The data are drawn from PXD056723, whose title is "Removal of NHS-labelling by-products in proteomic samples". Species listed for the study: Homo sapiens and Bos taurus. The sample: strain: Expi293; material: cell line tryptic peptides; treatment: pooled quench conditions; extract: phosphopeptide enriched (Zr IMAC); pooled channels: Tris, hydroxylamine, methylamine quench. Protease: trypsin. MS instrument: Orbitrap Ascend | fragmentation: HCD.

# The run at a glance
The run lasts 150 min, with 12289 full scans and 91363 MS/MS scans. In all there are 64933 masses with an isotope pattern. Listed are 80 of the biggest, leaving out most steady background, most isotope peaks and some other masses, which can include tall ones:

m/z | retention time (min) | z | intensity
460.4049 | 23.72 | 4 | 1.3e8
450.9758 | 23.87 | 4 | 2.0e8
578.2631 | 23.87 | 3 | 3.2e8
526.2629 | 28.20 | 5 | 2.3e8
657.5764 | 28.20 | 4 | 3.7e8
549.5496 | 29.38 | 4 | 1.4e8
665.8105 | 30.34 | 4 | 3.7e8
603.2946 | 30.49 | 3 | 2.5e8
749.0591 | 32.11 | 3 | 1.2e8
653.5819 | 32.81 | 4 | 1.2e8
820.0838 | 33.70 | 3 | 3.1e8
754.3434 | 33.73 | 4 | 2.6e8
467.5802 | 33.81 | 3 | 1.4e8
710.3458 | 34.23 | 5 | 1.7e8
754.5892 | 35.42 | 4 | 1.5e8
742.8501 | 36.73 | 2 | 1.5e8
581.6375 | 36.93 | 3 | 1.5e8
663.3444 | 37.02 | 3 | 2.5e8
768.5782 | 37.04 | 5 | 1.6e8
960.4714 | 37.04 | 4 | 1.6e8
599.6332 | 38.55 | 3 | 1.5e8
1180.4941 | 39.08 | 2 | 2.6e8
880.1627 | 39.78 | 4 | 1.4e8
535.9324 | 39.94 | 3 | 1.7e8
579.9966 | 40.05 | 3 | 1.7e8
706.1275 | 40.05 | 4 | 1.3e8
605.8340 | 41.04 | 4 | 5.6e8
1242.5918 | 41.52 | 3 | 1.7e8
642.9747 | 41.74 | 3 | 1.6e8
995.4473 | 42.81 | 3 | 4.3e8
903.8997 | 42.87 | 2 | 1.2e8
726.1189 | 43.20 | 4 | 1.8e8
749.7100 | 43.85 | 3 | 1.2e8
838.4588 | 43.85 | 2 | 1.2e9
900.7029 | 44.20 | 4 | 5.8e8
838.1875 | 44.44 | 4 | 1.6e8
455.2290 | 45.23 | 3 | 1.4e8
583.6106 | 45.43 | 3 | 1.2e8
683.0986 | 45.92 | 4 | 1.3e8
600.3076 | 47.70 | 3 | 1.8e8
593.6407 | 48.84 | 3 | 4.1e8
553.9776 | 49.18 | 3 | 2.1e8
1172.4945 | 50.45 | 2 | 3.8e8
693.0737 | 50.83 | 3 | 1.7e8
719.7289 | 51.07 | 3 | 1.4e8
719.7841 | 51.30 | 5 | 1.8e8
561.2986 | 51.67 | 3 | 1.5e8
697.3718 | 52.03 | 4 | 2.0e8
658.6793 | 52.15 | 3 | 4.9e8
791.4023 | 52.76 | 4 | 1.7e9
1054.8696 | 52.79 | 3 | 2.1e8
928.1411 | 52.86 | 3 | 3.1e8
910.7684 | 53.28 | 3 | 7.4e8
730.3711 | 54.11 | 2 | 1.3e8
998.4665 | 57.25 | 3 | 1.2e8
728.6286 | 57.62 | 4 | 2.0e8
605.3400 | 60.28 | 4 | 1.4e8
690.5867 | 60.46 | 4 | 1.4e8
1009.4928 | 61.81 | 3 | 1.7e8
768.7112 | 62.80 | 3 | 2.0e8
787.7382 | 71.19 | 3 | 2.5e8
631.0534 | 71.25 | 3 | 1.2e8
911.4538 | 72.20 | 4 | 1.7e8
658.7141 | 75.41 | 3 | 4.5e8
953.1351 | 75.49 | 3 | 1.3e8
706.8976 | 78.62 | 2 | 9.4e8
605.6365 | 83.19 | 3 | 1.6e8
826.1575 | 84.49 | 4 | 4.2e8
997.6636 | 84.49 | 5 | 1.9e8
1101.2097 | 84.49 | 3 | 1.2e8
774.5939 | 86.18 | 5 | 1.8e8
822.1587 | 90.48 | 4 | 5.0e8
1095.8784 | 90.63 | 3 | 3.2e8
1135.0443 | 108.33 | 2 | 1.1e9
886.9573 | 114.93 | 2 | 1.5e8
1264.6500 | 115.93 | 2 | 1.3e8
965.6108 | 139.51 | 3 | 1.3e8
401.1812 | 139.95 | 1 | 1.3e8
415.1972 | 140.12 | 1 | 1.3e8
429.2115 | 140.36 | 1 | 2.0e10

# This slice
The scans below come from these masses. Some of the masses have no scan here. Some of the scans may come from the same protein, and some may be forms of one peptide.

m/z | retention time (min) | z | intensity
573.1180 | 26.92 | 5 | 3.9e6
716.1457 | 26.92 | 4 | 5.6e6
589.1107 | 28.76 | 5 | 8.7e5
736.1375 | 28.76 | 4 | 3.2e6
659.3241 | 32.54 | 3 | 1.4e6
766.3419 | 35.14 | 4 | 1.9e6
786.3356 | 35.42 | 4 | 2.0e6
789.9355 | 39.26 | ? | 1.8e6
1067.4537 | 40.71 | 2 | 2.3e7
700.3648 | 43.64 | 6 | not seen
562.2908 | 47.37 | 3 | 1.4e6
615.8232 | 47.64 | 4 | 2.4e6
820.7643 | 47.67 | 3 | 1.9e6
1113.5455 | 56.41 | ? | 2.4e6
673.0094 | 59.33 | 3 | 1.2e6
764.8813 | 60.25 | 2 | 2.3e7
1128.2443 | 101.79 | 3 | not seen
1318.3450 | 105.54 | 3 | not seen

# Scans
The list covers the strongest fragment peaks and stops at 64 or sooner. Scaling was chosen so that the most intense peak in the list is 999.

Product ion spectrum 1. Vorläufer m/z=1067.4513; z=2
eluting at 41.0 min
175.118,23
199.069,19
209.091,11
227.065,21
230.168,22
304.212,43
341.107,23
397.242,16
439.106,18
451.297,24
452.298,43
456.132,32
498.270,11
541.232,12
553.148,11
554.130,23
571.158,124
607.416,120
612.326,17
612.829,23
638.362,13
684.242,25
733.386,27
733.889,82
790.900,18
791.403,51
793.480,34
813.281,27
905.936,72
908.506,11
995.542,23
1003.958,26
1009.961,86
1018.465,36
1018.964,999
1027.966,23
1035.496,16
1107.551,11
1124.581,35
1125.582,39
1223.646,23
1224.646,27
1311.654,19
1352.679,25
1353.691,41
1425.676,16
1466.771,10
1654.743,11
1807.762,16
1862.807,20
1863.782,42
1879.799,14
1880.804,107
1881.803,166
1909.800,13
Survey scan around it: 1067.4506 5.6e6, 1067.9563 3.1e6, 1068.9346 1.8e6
Interpreted peaks: 571.158 b5-H3PO4; 607.416 y2; 1353.691 y9 13C; 1125.582 y7 13C; 1018.465 precursor-H3PO4^2+; 1124.581 y7; 793.480 y4; 456.132 b4-H3PO4; 813.281 b7-H3PO4; 733.386 y10^2+; 1224.646 y8 13C; 1352.679 y9; 684.242 b6-H3PO4; 341.107 b3-H3PO4; 612.829 y8^2+ 13C; 175.118 y1; 995.542 y6; 1223.646 y8; 227.065 b2-H3PO4; 790.900 y11^2+; 612.326 y8^2+; 1107.551 y7-NH3; 908.506 y5
Plausible peptides:
#1 [Acetyl]-S[Phospho]DNDDIEVESDADK[TMTpro]R (prob. 99%)

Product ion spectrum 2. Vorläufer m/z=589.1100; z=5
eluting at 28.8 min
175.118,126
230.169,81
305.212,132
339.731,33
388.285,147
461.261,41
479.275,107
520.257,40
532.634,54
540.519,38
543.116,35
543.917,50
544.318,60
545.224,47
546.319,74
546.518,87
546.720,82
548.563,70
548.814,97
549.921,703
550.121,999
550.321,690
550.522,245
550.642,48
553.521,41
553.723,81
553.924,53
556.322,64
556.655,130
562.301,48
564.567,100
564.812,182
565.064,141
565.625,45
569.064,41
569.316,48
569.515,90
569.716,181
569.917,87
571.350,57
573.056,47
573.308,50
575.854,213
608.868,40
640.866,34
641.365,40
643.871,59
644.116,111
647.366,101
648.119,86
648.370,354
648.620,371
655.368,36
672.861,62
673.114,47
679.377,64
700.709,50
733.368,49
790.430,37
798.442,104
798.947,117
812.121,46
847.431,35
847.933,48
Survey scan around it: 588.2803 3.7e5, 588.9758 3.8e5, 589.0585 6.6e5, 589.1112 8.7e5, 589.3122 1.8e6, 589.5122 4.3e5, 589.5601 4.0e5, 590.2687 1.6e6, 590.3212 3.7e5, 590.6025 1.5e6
Interpreted peaks: 575.854 b6^2+; 569.716 precursor-H3PO4^5+ 13C; 305.212 tag ion; 175.118 y1; 479.275 b2; 647.366 b4; 569.515 precursor-H3PO4^5+; 569.917 precursor-H3PO4^5+ 13C2; 847.933 y13-H3PO4^2+ 13C; 461.261 b2-H2O; 847.431 y13-H3PO4^2+; 339.731 y3^2+
Plausible peptides:
#1 [TMTpro]-SSPAAK[TMTpro]PGSTPSRPS[Phospho]S[Phospho]AK[TMTpro]R (prob. 15%)
#2 [TMTpro]-SSPAAK[TMTpro]PGST[Phospho]PSRPSS[Phospho]AK[TMTpro]R (prob. 15%)
#3 [TMTpro]-SSPAAK[TMTpro]PGS[Phospho]TPSRPSS[Phospho]AK[TMTpro]R (prob. 10%)
#4 [TMTpro]-SSPAAK[TMTpro]PGST[Phospho]PS[Phospho]RPSSAK[TMTpro]R (prob. 10%)
The fragments leave the site open.

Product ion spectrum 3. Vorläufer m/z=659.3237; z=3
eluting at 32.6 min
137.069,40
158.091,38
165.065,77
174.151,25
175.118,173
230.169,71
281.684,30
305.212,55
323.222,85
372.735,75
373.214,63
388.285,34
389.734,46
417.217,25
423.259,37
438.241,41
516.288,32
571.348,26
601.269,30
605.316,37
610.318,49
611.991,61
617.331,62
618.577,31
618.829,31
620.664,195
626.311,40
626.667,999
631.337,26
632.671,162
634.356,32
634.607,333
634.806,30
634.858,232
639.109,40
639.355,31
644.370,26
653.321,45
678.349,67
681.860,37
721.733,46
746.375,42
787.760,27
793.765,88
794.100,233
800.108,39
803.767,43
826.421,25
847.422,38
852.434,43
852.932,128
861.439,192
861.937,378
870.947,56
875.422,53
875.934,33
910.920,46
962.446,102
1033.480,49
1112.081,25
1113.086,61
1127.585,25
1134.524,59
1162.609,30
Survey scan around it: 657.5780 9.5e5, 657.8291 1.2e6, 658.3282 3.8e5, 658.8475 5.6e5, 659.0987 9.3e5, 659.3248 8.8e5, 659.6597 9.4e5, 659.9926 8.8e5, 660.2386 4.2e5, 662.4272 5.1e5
Interpreted peaks: 626.667 precursor-H3PO4^3+; 175.118 y1; 962.446 y8; 372.735 b4-H3PO4^2+; 617.331 y5; 1134.524 y10; 305.212 tag ion; 875.422 y7; 1033.480 y9; 653.321 precursor-H2O^3+; 852.434 b13-H3PO4^2+; 746.375 y6; 158.091 y1-NH3; 423.259 b5-H3PO4^2+; 681.860 b10-H3PO4^2+; 516.288 y4; 281.684 b2^2+; 631.337 b9-H3PO4^2+; 417.217 y3
Plausible peptides:
#1 [TMTpro]-TRLS[Phospho]TASEETVQNR (prob. 90%)
#2 [TMTpro]-T[Phospho]RLSTASEETVQNR (prob. 10%)
The fragments leave the site open.

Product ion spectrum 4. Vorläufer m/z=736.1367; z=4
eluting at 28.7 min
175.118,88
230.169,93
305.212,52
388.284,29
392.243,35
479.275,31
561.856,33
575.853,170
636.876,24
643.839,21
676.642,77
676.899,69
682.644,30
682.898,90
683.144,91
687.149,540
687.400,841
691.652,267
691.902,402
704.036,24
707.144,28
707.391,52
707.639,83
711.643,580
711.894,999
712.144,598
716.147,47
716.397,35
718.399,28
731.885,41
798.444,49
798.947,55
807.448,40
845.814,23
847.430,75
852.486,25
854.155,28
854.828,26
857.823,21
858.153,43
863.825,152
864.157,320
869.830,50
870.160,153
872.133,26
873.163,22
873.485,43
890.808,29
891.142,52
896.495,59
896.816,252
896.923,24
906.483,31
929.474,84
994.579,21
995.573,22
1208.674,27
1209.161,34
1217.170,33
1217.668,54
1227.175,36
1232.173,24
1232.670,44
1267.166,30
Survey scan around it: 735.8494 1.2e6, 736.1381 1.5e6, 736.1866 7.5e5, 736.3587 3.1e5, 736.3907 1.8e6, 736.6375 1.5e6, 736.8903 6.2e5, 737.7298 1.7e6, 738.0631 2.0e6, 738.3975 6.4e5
Interpreted peaks: 711.894 precursor-H3PO4^4+ 13C; 687.400 b9-H3PO4^2+; 712.144 precursor-H3PO4^4+ 13C2; 711.643 precursor-H3PO4^4+; 575.853 b6^2+; 175.118 y1; 847.430 y13-H3PO4^2+; 305.212 tag ion; 731.885 precursor-NH3^4+; 392.243 b1; 479.275 b2; 718.399 b5
Plausible peptides:
#1 [TMTpro]-SSPAAK[TMTpro]PGS[Phospho]T[Phospho]PSRPSSAK[TMTpro]R (prob. 15%)
#2 [TMTpro]-SSPAAK[TMTpro]PGS[Phospho]TPS[Phospho]RPSSAK[TMTpro]R (prob. 15%)
#3 [TMTpro]-SSPAAK[TMTpro]PGS[Phospho]TPSRPSS[Phospho]AK[TMTpro]R (prob. 15%)
#4 [TMTpro]-SSPAAK[TMTpro]PGS[Phospho]TPSRPS[Phospho]SAK[TMTpro]R (prob. 10%)
The fragments leave the site open.

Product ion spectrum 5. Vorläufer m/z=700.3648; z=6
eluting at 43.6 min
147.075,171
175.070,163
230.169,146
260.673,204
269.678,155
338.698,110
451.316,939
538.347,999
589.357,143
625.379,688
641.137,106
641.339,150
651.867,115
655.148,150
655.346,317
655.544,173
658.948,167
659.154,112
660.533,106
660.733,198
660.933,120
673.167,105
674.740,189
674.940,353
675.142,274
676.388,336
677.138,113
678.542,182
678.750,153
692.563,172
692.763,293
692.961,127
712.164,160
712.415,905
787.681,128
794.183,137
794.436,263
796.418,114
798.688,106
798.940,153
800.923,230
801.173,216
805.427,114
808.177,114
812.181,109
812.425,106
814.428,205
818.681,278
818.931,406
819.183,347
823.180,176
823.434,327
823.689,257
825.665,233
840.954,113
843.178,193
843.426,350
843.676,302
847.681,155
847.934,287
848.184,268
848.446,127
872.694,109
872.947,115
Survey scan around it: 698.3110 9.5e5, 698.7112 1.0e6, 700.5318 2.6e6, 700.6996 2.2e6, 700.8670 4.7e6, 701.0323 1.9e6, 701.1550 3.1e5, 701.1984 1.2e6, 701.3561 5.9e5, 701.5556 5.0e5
Interpreted peaks: no assignments
Plausible peptides: unknown

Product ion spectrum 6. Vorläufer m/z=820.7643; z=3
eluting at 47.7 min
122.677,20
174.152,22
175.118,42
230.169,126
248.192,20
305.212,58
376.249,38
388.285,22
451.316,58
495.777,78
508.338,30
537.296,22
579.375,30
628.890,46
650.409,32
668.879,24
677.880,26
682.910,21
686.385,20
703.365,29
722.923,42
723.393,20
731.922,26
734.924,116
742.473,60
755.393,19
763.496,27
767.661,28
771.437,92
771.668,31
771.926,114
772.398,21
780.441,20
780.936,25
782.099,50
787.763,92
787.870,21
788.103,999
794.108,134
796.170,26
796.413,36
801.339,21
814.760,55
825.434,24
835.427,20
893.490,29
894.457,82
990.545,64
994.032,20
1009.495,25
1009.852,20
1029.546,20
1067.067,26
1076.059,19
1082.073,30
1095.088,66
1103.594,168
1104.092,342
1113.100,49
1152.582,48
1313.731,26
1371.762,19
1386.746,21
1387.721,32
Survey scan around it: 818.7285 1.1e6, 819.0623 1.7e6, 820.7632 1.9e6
Interpreted peaks: 788.103 precursor-H3PO4^3+; 734.924 y11^2+; 894.457 b7-H3PO4; 305.212 tag ion; 451.316 y1; 814.760 precursor-H2O^3+; 628.890 y9^2+; 376.249 b1; 650.409 y4; 579.375 y3; 508.338 y2; 763.496 y5; 677.880 y10-NH3^2+; 825.434 b6; 994.032 y17-H3PO4^2+
Plausible peptides:
#1 [TMTpro]-AGTGYAS[Phospho]PDRTHVLAAGK[TMTpro] (prob. 98%)

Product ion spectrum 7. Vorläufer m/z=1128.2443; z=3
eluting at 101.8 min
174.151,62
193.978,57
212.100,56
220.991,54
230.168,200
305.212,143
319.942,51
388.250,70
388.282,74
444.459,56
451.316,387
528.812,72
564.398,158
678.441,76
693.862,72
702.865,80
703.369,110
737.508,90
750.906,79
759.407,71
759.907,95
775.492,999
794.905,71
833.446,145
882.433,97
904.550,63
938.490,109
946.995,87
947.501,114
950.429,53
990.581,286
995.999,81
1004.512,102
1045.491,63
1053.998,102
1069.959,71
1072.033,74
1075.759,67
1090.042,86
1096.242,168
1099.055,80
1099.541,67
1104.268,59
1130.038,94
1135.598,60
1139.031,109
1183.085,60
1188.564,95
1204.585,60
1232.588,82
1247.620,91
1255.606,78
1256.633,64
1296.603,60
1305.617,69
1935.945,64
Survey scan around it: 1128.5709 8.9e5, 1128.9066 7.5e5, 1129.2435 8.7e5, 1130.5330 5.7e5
Interpreted peaks: 775.492 y4; 451.316 y1; 990.581 y6; 564.398 y2; 305.212 tag ion; 947.501 b11-H3PO4^2+ 13C; 703.369 b7-H3PO4^2+ 13C; 1139.031 b14-NH3^2+; 1004.512 b12-H3PO4^2+; 1188.564 b15-NH3^2+; 759.907 b8-H3PO4^2+ 13C; 737.508 b1; 946.995 b11-H3PO4^2+; 702.865 b7-H3PO4^2+; 678.441 y3; 528.812 b4-H3PO4^2+; 759.407 b8-H3PO4^2+; 388.250 y4^2+; 212.100 internal PN
Plausible peptides:
#1 [TMTpro]-K[TMTpro]YS[Phospho]SC[Carbamidomethyl]STIFLDDSTVSQPNLK[TMTpro] (prob. 45%)
#2 [TMTpro]-K[TMTpro]YSS[Phospho]C[Carbamidomethyl]STIFLDDSTVSQPNLK[TMTpro] (prob. 45%)
#3 [TMTpro]-K[TMTpro]YSSC[Carbamidomethyl]S[Phospho]TIFLDDSTVSQPNLK[TMTpro] (prob. 5%)
The fragments leave the site open.

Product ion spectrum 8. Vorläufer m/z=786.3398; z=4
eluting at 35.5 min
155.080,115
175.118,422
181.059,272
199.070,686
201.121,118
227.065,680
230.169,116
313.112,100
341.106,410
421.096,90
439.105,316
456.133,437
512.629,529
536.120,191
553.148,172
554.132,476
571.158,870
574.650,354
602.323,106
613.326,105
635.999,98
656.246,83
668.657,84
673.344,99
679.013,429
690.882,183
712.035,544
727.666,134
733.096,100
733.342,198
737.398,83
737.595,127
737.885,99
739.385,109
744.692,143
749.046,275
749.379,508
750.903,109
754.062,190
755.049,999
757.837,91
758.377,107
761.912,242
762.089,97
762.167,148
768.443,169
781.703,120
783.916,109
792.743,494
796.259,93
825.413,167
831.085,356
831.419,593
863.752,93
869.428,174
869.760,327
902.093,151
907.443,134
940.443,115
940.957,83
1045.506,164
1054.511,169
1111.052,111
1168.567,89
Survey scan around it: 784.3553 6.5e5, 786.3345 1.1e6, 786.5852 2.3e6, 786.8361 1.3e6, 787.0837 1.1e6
Interpreted peaks: 571.158 b5-H3PO4; 227.065 b2-H3PO4; 512.629 y10^3+; 456.133 b4-H3PO4; 175.118 y1; 341.106 b3-H3PO4; 574.650 y12^3+; 768.443 y10^2+; 825.413 y18^3+; 902.093 y20^3+; 744.692 y16^3+; 739.385 y6; 602.323 y5; 863.752 y19^3+; 668.657 y14^3+
Plausible peptides:
#1 [Acetyl]-S[Phospho]DNDDIEVES[Phospho]DADK[TMTpro]RAHHNALER (prob. 99%)

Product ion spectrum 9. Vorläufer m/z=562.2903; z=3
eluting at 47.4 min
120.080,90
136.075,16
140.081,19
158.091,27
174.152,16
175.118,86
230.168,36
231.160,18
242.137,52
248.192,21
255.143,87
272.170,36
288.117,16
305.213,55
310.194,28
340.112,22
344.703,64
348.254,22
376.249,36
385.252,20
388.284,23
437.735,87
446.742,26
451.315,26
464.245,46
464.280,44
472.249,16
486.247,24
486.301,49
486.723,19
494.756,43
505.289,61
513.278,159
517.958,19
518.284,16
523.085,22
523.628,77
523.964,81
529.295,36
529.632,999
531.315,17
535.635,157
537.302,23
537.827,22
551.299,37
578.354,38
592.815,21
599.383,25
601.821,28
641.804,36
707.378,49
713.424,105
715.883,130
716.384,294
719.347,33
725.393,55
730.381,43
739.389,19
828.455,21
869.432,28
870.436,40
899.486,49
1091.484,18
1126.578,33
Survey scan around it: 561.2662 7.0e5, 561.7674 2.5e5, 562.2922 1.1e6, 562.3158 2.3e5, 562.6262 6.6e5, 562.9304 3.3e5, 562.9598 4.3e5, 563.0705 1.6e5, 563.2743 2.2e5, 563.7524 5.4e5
Interpreted peaks: 529.632 precursor-H3PO4^3+; 713.424 y6; 255.143 y2-NH3; 437.735 b6-H3PO4^2+; 175.118 y1; 344.703 b4-H3PO4^2+; 305.213 tag ion; 486.301 y4; 899.486 y8; 494.756 b7-H3PO4^2+; 551.299 b8-H3PO4^2+; 272.170 y2; 641.804 b9-H2O^2+; 1126.578 y11-H3PO4; 601.821 b9-H3PO4^2+; 310.194 b3^2+; 158.091 y1-NH3; 599.383 y5; 828.455 y7; 385.252 y3; 486.723 b6^2+; 231.160 b1^2+; 531.315 b2-NH3
Plausible peptides:
#1 [TMTpro]-RSAS[Phospho]ADNLTLPR (prob. 98%)

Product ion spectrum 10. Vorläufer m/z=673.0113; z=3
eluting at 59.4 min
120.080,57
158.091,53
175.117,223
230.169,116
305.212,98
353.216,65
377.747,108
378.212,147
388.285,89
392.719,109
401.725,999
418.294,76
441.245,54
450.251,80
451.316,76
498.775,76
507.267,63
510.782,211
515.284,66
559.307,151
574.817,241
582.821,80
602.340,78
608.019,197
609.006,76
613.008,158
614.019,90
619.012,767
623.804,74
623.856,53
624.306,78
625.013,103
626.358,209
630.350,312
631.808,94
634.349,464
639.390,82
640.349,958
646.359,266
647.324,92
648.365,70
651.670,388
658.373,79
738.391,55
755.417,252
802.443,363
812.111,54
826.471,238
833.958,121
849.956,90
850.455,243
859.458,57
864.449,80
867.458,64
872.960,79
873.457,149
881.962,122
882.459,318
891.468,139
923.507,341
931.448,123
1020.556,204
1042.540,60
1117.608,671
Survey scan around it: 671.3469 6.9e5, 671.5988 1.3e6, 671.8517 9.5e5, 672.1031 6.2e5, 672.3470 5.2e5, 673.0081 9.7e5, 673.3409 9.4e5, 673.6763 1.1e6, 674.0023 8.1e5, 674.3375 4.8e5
Interpreted peaks: 401.725 b5-H3PO4^2+; 640.349 precursor-H3PO4^3+; 1117.608 y10; 802.443 b5-H3PO4; 923.507 y8; 755.417 y6; 175.117 y1; 510.782 y9^2+; 1020.556 y9; 559.307 y10^2+; 378.212 y6^2+; 305.212 tag ion; 631.808 b9^2+; 450.251 b6-H3PO4^2+; 582.821 b9-H3PO4^2+; 498.775 b7-H3PO4^2+; 738.391 y6-NH3; 158.091 y1-NH3
Plausible peptides:
#1 [TMTpro]-RGQSS[Phospho]PPPAPPIC[Carbamidomethyl]LR (prob. 90%)
#2 [TMTpro]-RGQS[Phospho]SPPPAPPIC[Carbamidomethyl]LR (prob. 5%)
The fragments leave the site open.

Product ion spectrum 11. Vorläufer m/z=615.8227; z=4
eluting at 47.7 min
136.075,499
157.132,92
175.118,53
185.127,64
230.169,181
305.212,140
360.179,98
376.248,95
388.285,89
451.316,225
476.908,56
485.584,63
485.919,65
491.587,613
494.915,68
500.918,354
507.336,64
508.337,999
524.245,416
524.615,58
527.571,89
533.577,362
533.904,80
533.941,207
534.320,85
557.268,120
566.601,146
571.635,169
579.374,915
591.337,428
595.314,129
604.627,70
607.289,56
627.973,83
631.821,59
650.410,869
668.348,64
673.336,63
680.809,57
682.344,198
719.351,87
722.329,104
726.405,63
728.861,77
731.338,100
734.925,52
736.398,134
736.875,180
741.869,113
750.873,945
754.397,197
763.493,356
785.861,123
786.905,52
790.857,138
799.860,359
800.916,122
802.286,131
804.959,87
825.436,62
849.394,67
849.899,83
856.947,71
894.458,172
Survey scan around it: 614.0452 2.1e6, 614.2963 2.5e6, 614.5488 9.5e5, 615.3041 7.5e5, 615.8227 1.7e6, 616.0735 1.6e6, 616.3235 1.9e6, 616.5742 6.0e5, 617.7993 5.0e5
The same neutral mass as scan 6, in a different charge state and at about the same time. The peaks in common include that scan's b1, b6, y1, y2, y3, y4, y5 and y11^2+.
Interpreted peaks: 508.337 y2; 750.873 b12-H3PO4^2+; 579.374 y3; 650.410 y4; 136.075 Imm-Y; 591.337 b4; 533.577 b12^3+; 799.860 b12^2+; 763.493 y5; 451.316 y1; 682.344 b11-H3PO4^2+; 754.397 b5; 894.458 b7-H3PO4; 566.601 b13^3+; 305.212 tag ion; 790.857 b12-H2O^2+; 722.329 b11-H2O^2+; 731.338 b11^2+; 376.248 b1; 157.132 internal LA-CO; 804.959 y13-H3PO4^2+; 534.320 b3; 849.899 b13^2+ 13C; 627.973 b15^3+; 856.947 b14-H3PO4^2+; 849.394 b13^2+; 185.127 internal LA; 726.405 a5; 825.436 b6; 631.821 b10-H3PO4^2+; 680.809 b10^2+; 607.289 internal PDRTH; 734.925 y11^2+
Plausible peptides:
#1 [TMTpro]-AGTGYAS[Phospho]PDRTHVLAAGK[TMTpro] (prob. 99%)

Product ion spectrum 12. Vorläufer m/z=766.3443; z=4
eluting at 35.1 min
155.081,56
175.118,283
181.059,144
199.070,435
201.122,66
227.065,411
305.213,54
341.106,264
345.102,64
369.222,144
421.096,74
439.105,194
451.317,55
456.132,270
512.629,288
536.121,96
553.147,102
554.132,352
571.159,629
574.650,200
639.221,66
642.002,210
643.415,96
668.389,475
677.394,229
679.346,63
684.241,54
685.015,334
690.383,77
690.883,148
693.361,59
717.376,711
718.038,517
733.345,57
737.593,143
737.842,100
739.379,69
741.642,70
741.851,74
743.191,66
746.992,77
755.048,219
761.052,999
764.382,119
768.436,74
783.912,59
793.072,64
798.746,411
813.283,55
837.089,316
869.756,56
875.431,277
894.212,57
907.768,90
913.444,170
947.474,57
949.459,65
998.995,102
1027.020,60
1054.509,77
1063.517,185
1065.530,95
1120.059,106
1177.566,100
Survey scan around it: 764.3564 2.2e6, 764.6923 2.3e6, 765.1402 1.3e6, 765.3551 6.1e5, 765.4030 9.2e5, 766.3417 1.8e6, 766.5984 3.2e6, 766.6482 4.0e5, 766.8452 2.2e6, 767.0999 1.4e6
Compared with scan 8, this peptide measures about 79.98 Da lighter. The peaks in common include that scan's y1, y6, y10^2+, y10^3+ and y12^3+. Moved by the same mass, divided by the ion's charge: scan 8's y14^3+ to 642.002, y16^3+ to 718.038, y18^3+ to 798.746, y19^3+ to 837.089, y20^3+ to 875.431.
Interpreted peaks: 761.052 y17^3+; 571.159 b5-H3PO4; 718.038 y16^3+; 227.065 b2-H3PO4; 798.746 y18^3+; 685.015 y15^3+; 837.089 y19^3+; 512.629 y10^3+; 175.118 y1; 875.431 y20^3+; 456.132 b4-H3PO4; 341.106 b3-H3PO4; 642.002 y14^3+; 574.650 y12^3+; 913.444 y21^3+; 768.436 y10^2+; 741.851 precursor-H3PO4^4+; 739.379 y6; 345.102 internal DND; 1027.020 y15^2+; 947.474 y8; 813.283 b7-H3PO4; 305.213 tag ion; 684.241 b6-H3PO4
Plausible peptides:
#1 [Acetyl]-S[Phospho]DNDDIEVESDADK[TMTpro]RAHHNALER (prob. 99%)

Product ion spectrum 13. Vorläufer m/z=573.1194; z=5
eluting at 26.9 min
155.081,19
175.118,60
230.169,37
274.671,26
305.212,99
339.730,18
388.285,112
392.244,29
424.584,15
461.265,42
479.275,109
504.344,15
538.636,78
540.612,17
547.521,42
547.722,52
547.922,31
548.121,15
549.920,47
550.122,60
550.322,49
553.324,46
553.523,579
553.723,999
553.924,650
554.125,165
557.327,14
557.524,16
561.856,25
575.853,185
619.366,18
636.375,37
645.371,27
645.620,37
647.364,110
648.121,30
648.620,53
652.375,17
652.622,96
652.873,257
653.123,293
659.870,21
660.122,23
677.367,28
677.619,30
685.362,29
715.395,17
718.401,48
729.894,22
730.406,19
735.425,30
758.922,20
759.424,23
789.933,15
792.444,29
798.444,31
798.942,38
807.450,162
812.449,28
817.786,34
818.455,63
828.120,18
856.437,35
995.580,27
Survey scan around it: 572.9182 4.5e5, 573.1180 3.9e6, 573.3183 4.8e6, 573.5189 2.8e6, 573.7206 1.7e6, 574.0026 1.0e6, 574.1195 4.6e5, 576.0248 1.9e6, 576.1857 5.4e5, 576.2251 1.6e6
Interpreted peaks: 553.723 precursor-H3PO4^5+ 13C; 553.924 precursor-H3PO4^5+ 13C2; 553.523 precursor-H3PO4^5+; 575.853 b6^2+; 554.125 precursor-H3PO4^5+ 13C3; 807.450 y13-H3PO4^2+; 647.364 b4; 479.275 b2; 305.212 tag ion; 175.118 y1; 718.401 b5; 461.265 b2-H2O; 636.375 y9-H3PO4^2+; 856.437 y13^2+; 685.362 y9^2+; 392.244 b1; 759.424 y12-H3PO4^2+ 13C; 758.922 y12-H3PO4^2+; 730.406 y11-H3PO4^2+; 619.366 a4; 339.730 y3^2+; 715.395 y14^3+
Plausible peptides:
#1 [TMTpro]-SSPAAK[TMTpro]PGSTPSRPSS[Phospho]AK[TMTpro]R (prob. 40%)
#2 [TMTpro]-SSPAAK[TMTpro]PGSTPS[Phospho]RPSSAK[TMTpro]R (prob. 30%)
#3 [TMTpro]-SSPAAK[TMTpro]PGSTPSRPS[Phospho]SAK[TMTpro]R (prob. 25%)
The fragments leave the site open.

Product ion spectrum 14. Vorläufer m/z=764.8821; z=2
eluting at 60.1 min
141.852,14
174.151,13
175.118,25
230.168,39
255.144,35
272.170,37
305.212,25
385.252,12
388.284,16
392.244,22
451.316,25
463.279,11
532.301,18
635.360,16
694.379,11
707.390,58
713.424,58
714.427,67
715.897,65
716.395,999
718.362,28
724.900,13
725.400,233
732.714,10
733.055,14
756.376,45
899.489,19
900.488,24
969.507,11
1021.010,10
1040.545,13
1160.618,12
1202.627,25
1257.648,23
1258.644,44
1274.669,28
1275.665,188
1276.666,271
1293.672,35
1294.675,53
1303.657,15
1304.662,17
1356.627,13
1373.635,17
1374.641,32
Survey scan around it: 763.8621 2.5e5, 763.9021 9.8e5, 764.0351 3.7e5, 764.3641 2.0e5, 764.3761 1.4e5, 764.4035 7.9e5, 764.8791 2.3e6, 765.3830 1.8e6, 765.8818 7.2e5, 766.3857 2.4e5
Relative to scan 9, the neutral mass is about 156.10 Da lighter. Recurring here: scan 9's y1, y2, y3, y6 and y8.
Interpreted peaks: 715.897 precursor-H3PO4^2+; 713.424 y6; 756.376 precursor-NH3^2+; 272.170 y2; 255.144 y2-NH3; 718.362 b5-H3PO4; 175.118 y1; 305.212 tag ion; 392.244 b1; 899.489 y8; 532.301 b3-H3PO4; 385.252 y3; 463.279 b2
Plausible peptides:
#1 [TMTpro]-SAS[Phospho]ADNLTLPR (prob. 90%)

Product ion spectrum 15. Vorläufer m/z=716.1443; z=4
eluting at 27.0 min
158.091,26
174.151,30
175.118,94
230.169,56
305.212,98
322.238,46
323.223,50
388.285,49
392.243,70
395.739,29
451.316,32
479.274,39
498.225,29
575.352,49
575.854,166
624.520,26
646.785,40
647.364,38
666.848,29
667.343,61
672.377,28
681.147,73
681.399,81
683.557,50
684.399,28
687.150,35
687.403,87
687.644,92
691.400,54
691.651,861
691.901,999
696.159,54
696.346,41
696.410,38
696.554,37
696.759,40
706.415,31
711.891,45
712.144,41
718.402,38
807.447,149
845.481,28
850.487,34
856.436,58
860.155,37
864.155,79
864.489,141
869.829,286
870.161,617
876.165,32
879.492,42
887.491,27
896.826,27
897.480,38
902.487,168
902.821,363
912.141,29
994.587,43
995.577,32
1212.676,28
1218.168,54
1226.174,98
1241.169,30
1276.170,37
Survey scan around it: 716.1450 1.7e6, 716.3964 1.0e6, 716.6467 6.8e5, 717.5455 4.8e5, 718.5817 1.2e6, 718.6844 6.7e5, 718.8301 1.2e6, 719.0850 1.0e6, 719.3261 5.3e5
Interpreted peaks: 691.901 precursor-H3PO4^4+ 13C; 691.651 precursor-H3PO4^4+; 575.854 b6^2+; 807.447 y13-H3PO4^2+; 305.212 tag ion; 175.118 y1; 687.403 b9-H2O^2+; 392.243 b1; 856.436 y13^2+; 711.891 precursor-NH3^4+; 712.144 precursor-NH3^4+ 13C; 479.274 b2; 696.410 b9^2+; 718.402 b5; 647.364 b4; 158.091 y1-NH3
Plausible peptides:
#1 [TMTpro]-SSPAAK[TMTpro]PGSTPSRPSS[Phospho]AK[TMTpro]R (prob. 20%)
#2 [TMTpro]-SSPAAK[TMTpro]PGSTPSRPS[Phospho]SAK[TMTpro]R (prob. 20%)
#3 [TMTpro]-SSPAAK[TMTpro]PGS[Phospho]TPSRPSSAK[TMTpro]R (prob. 15%)
#4 [TMTpro]-SSPAAK[TMTpro]PGSTPS[Phospho]RPSSAK[TMTpro]R (prob. 15%)
The fragments leave the site open.

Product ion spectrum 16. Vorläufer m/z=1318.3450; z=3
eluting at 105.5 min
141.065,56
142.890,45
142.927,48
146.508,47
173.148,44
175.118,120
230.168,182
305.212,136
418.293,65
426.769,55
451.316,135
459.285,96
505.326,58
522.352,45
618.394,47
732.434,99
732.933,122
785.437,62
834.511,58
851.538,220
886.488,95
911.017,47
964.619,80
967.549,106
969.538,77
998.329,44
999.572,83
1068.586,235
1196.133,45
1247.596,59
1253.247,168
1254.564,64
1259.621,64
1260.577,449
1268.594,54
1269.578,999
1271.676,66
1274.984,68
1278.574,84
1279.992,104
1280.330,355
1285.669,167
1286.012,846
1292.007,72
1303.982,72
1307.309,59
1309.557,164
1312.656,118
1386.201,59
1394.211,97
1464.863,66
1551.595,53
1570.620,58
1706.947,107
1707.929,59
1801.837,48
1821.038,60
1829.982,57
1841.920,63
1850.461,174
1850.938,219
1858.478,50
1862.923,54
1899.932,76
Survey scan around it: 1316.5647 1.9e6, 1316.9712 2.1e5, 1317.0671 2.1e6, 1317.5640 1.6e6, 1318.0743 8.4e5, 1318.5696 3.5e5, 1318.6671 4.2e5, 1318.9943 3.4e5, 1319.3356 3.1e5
Interpreted peaks: 1068.586 b8-H3PO4; 851.538 y4; 1285.669 precursor-H3PO4^3+; 305.212 tag ion; 451.316 y1; 732.933 y10^2+ 13C; 1312.656 precursor-NH3^3+; 1706.947 y12; 732.434 y10^2+; 1394.211 y22^2+; 459.285 b2; 886.488 b6; 999.572 b7; 964.619 y5; 785.437 b5; 834.511 y4-NH3; 618.394 y8^2+
Plausible peptides:
#1 [TMTpro]-PGPTQTLS[Phospho]PNGENNNDIIQDNNGTIIPFRK[TMTpro] (prob. 90%)

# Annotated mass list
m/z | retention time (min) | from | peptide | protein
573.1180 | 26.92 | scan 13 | [TMTpro]-SSPAAK[TMTpro]PGSTPSRPSS[Phospho]AK[TMTpro]R (site uncertain) | MAPRE2
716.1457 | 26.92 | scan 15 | [TMTpro]-SSPAAK[TMTpro]PGSTPSRPSS[Phospho]AK[TMTpro]R (only a guess) | MAPRE2, if the peptide is right
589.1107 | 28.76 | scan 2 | [TMTpro]-SSPAAK[TMTpro]PGSTPSRPS[Phospho]S[Phospho]AK[TMTpro]R (only a guess) | MAPRE2, if the peptide is right
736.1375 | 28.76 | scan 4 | [TMTpro]-SSPAAK[TMTpro]PGS[Phospho]T[Phospho]PSRPSSAK[TMTpro]R (only a guess) | MAPRE2, if the peptide is right
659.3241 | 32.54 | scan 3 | [TMTpro]-TRLS[Phospho]TASEETVQNR (site uncertain) | WDR62
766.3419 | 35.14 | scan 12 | [Acetyl]-S[Phospho]DNDDIEVESDADK[TMTpro]RAHHNALER | MAX (or a close relative)
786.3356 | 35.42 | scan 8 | [Acetyl]-S[Phospho]DNDDIEVES[Phospho]DADK[TMTpro]RAHHNALER | MAX (or a close relative)
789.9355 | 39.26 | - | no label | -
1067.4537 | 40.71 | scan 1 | [Acetyl]-S[Phospho]DNDDIEVESDADK[TMTpro]R | MAX (or a close relative)
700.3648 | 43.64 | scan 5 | no label | -
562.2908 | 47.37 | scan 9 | [TMTpro]-RSAS[Phospho]ADNLTLPR | CCNY
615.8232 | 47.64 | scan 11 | [TMTpro]-AGTGYAS[Phospho]PDRTHVLAAGK[TMTpro] | WDR62
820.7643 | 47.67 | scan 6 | [TMTpro]-AGTGYAS[Phospho]PDRTHVLAAGK[TMTpro] | WDR62
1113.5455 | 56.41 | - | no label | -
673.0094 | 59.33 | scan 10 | [TMTpro]-RGQSS[Phospho]PPPAPPIC[Carbamidomethyl]LR (site uncertain) | WDR62
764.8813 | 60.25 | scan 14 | [TMTpro]-SAS[Phospho]ADNLTLPR | CCNY
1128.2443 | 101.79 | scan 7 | [TMTpro]-K[TMTpro]YS[Phospho]SC[Carbamidomethyl]STIFLDDSTVSQPNLK[TMTpro] (site uncertain) | CCNY
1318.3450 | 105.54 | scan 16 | [TMTpro]-PGPTQTLS[Phospho]PNGENNNDIIQDNNGTIIPFRK[TMTpro] | MAPRE2

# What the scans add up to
- Scans 1, 8 and 12: 2 peptides of Isoform 2 of Protein max (MAX, P61244-2). These scans cover residues 2-24 of its 151 residues. Each could also come from a close relative.
- Scans 3, 6, 10 and 11: 3 peptides of WD repeat-containing protein 62 (WDR62, O43379). These scans cover residues 29-43, 46-59 and 1138-1155 of its 1518 residues.
- Scans 7, 9 and 14: 3 peptides of Cyclin-Y (CCNY, Q8ND76). These scans cover residues 97-117 and 323-334 of its 341 residues.
- Scans 13 and 16: 2 peptides of Microtubule-associated protein RP/EB family member 2 (MAPRE2, Q15555). These scans cover residues 2-31 and 208-226 of its 327 residues. Scans 2, 4 and 15 may belong here too.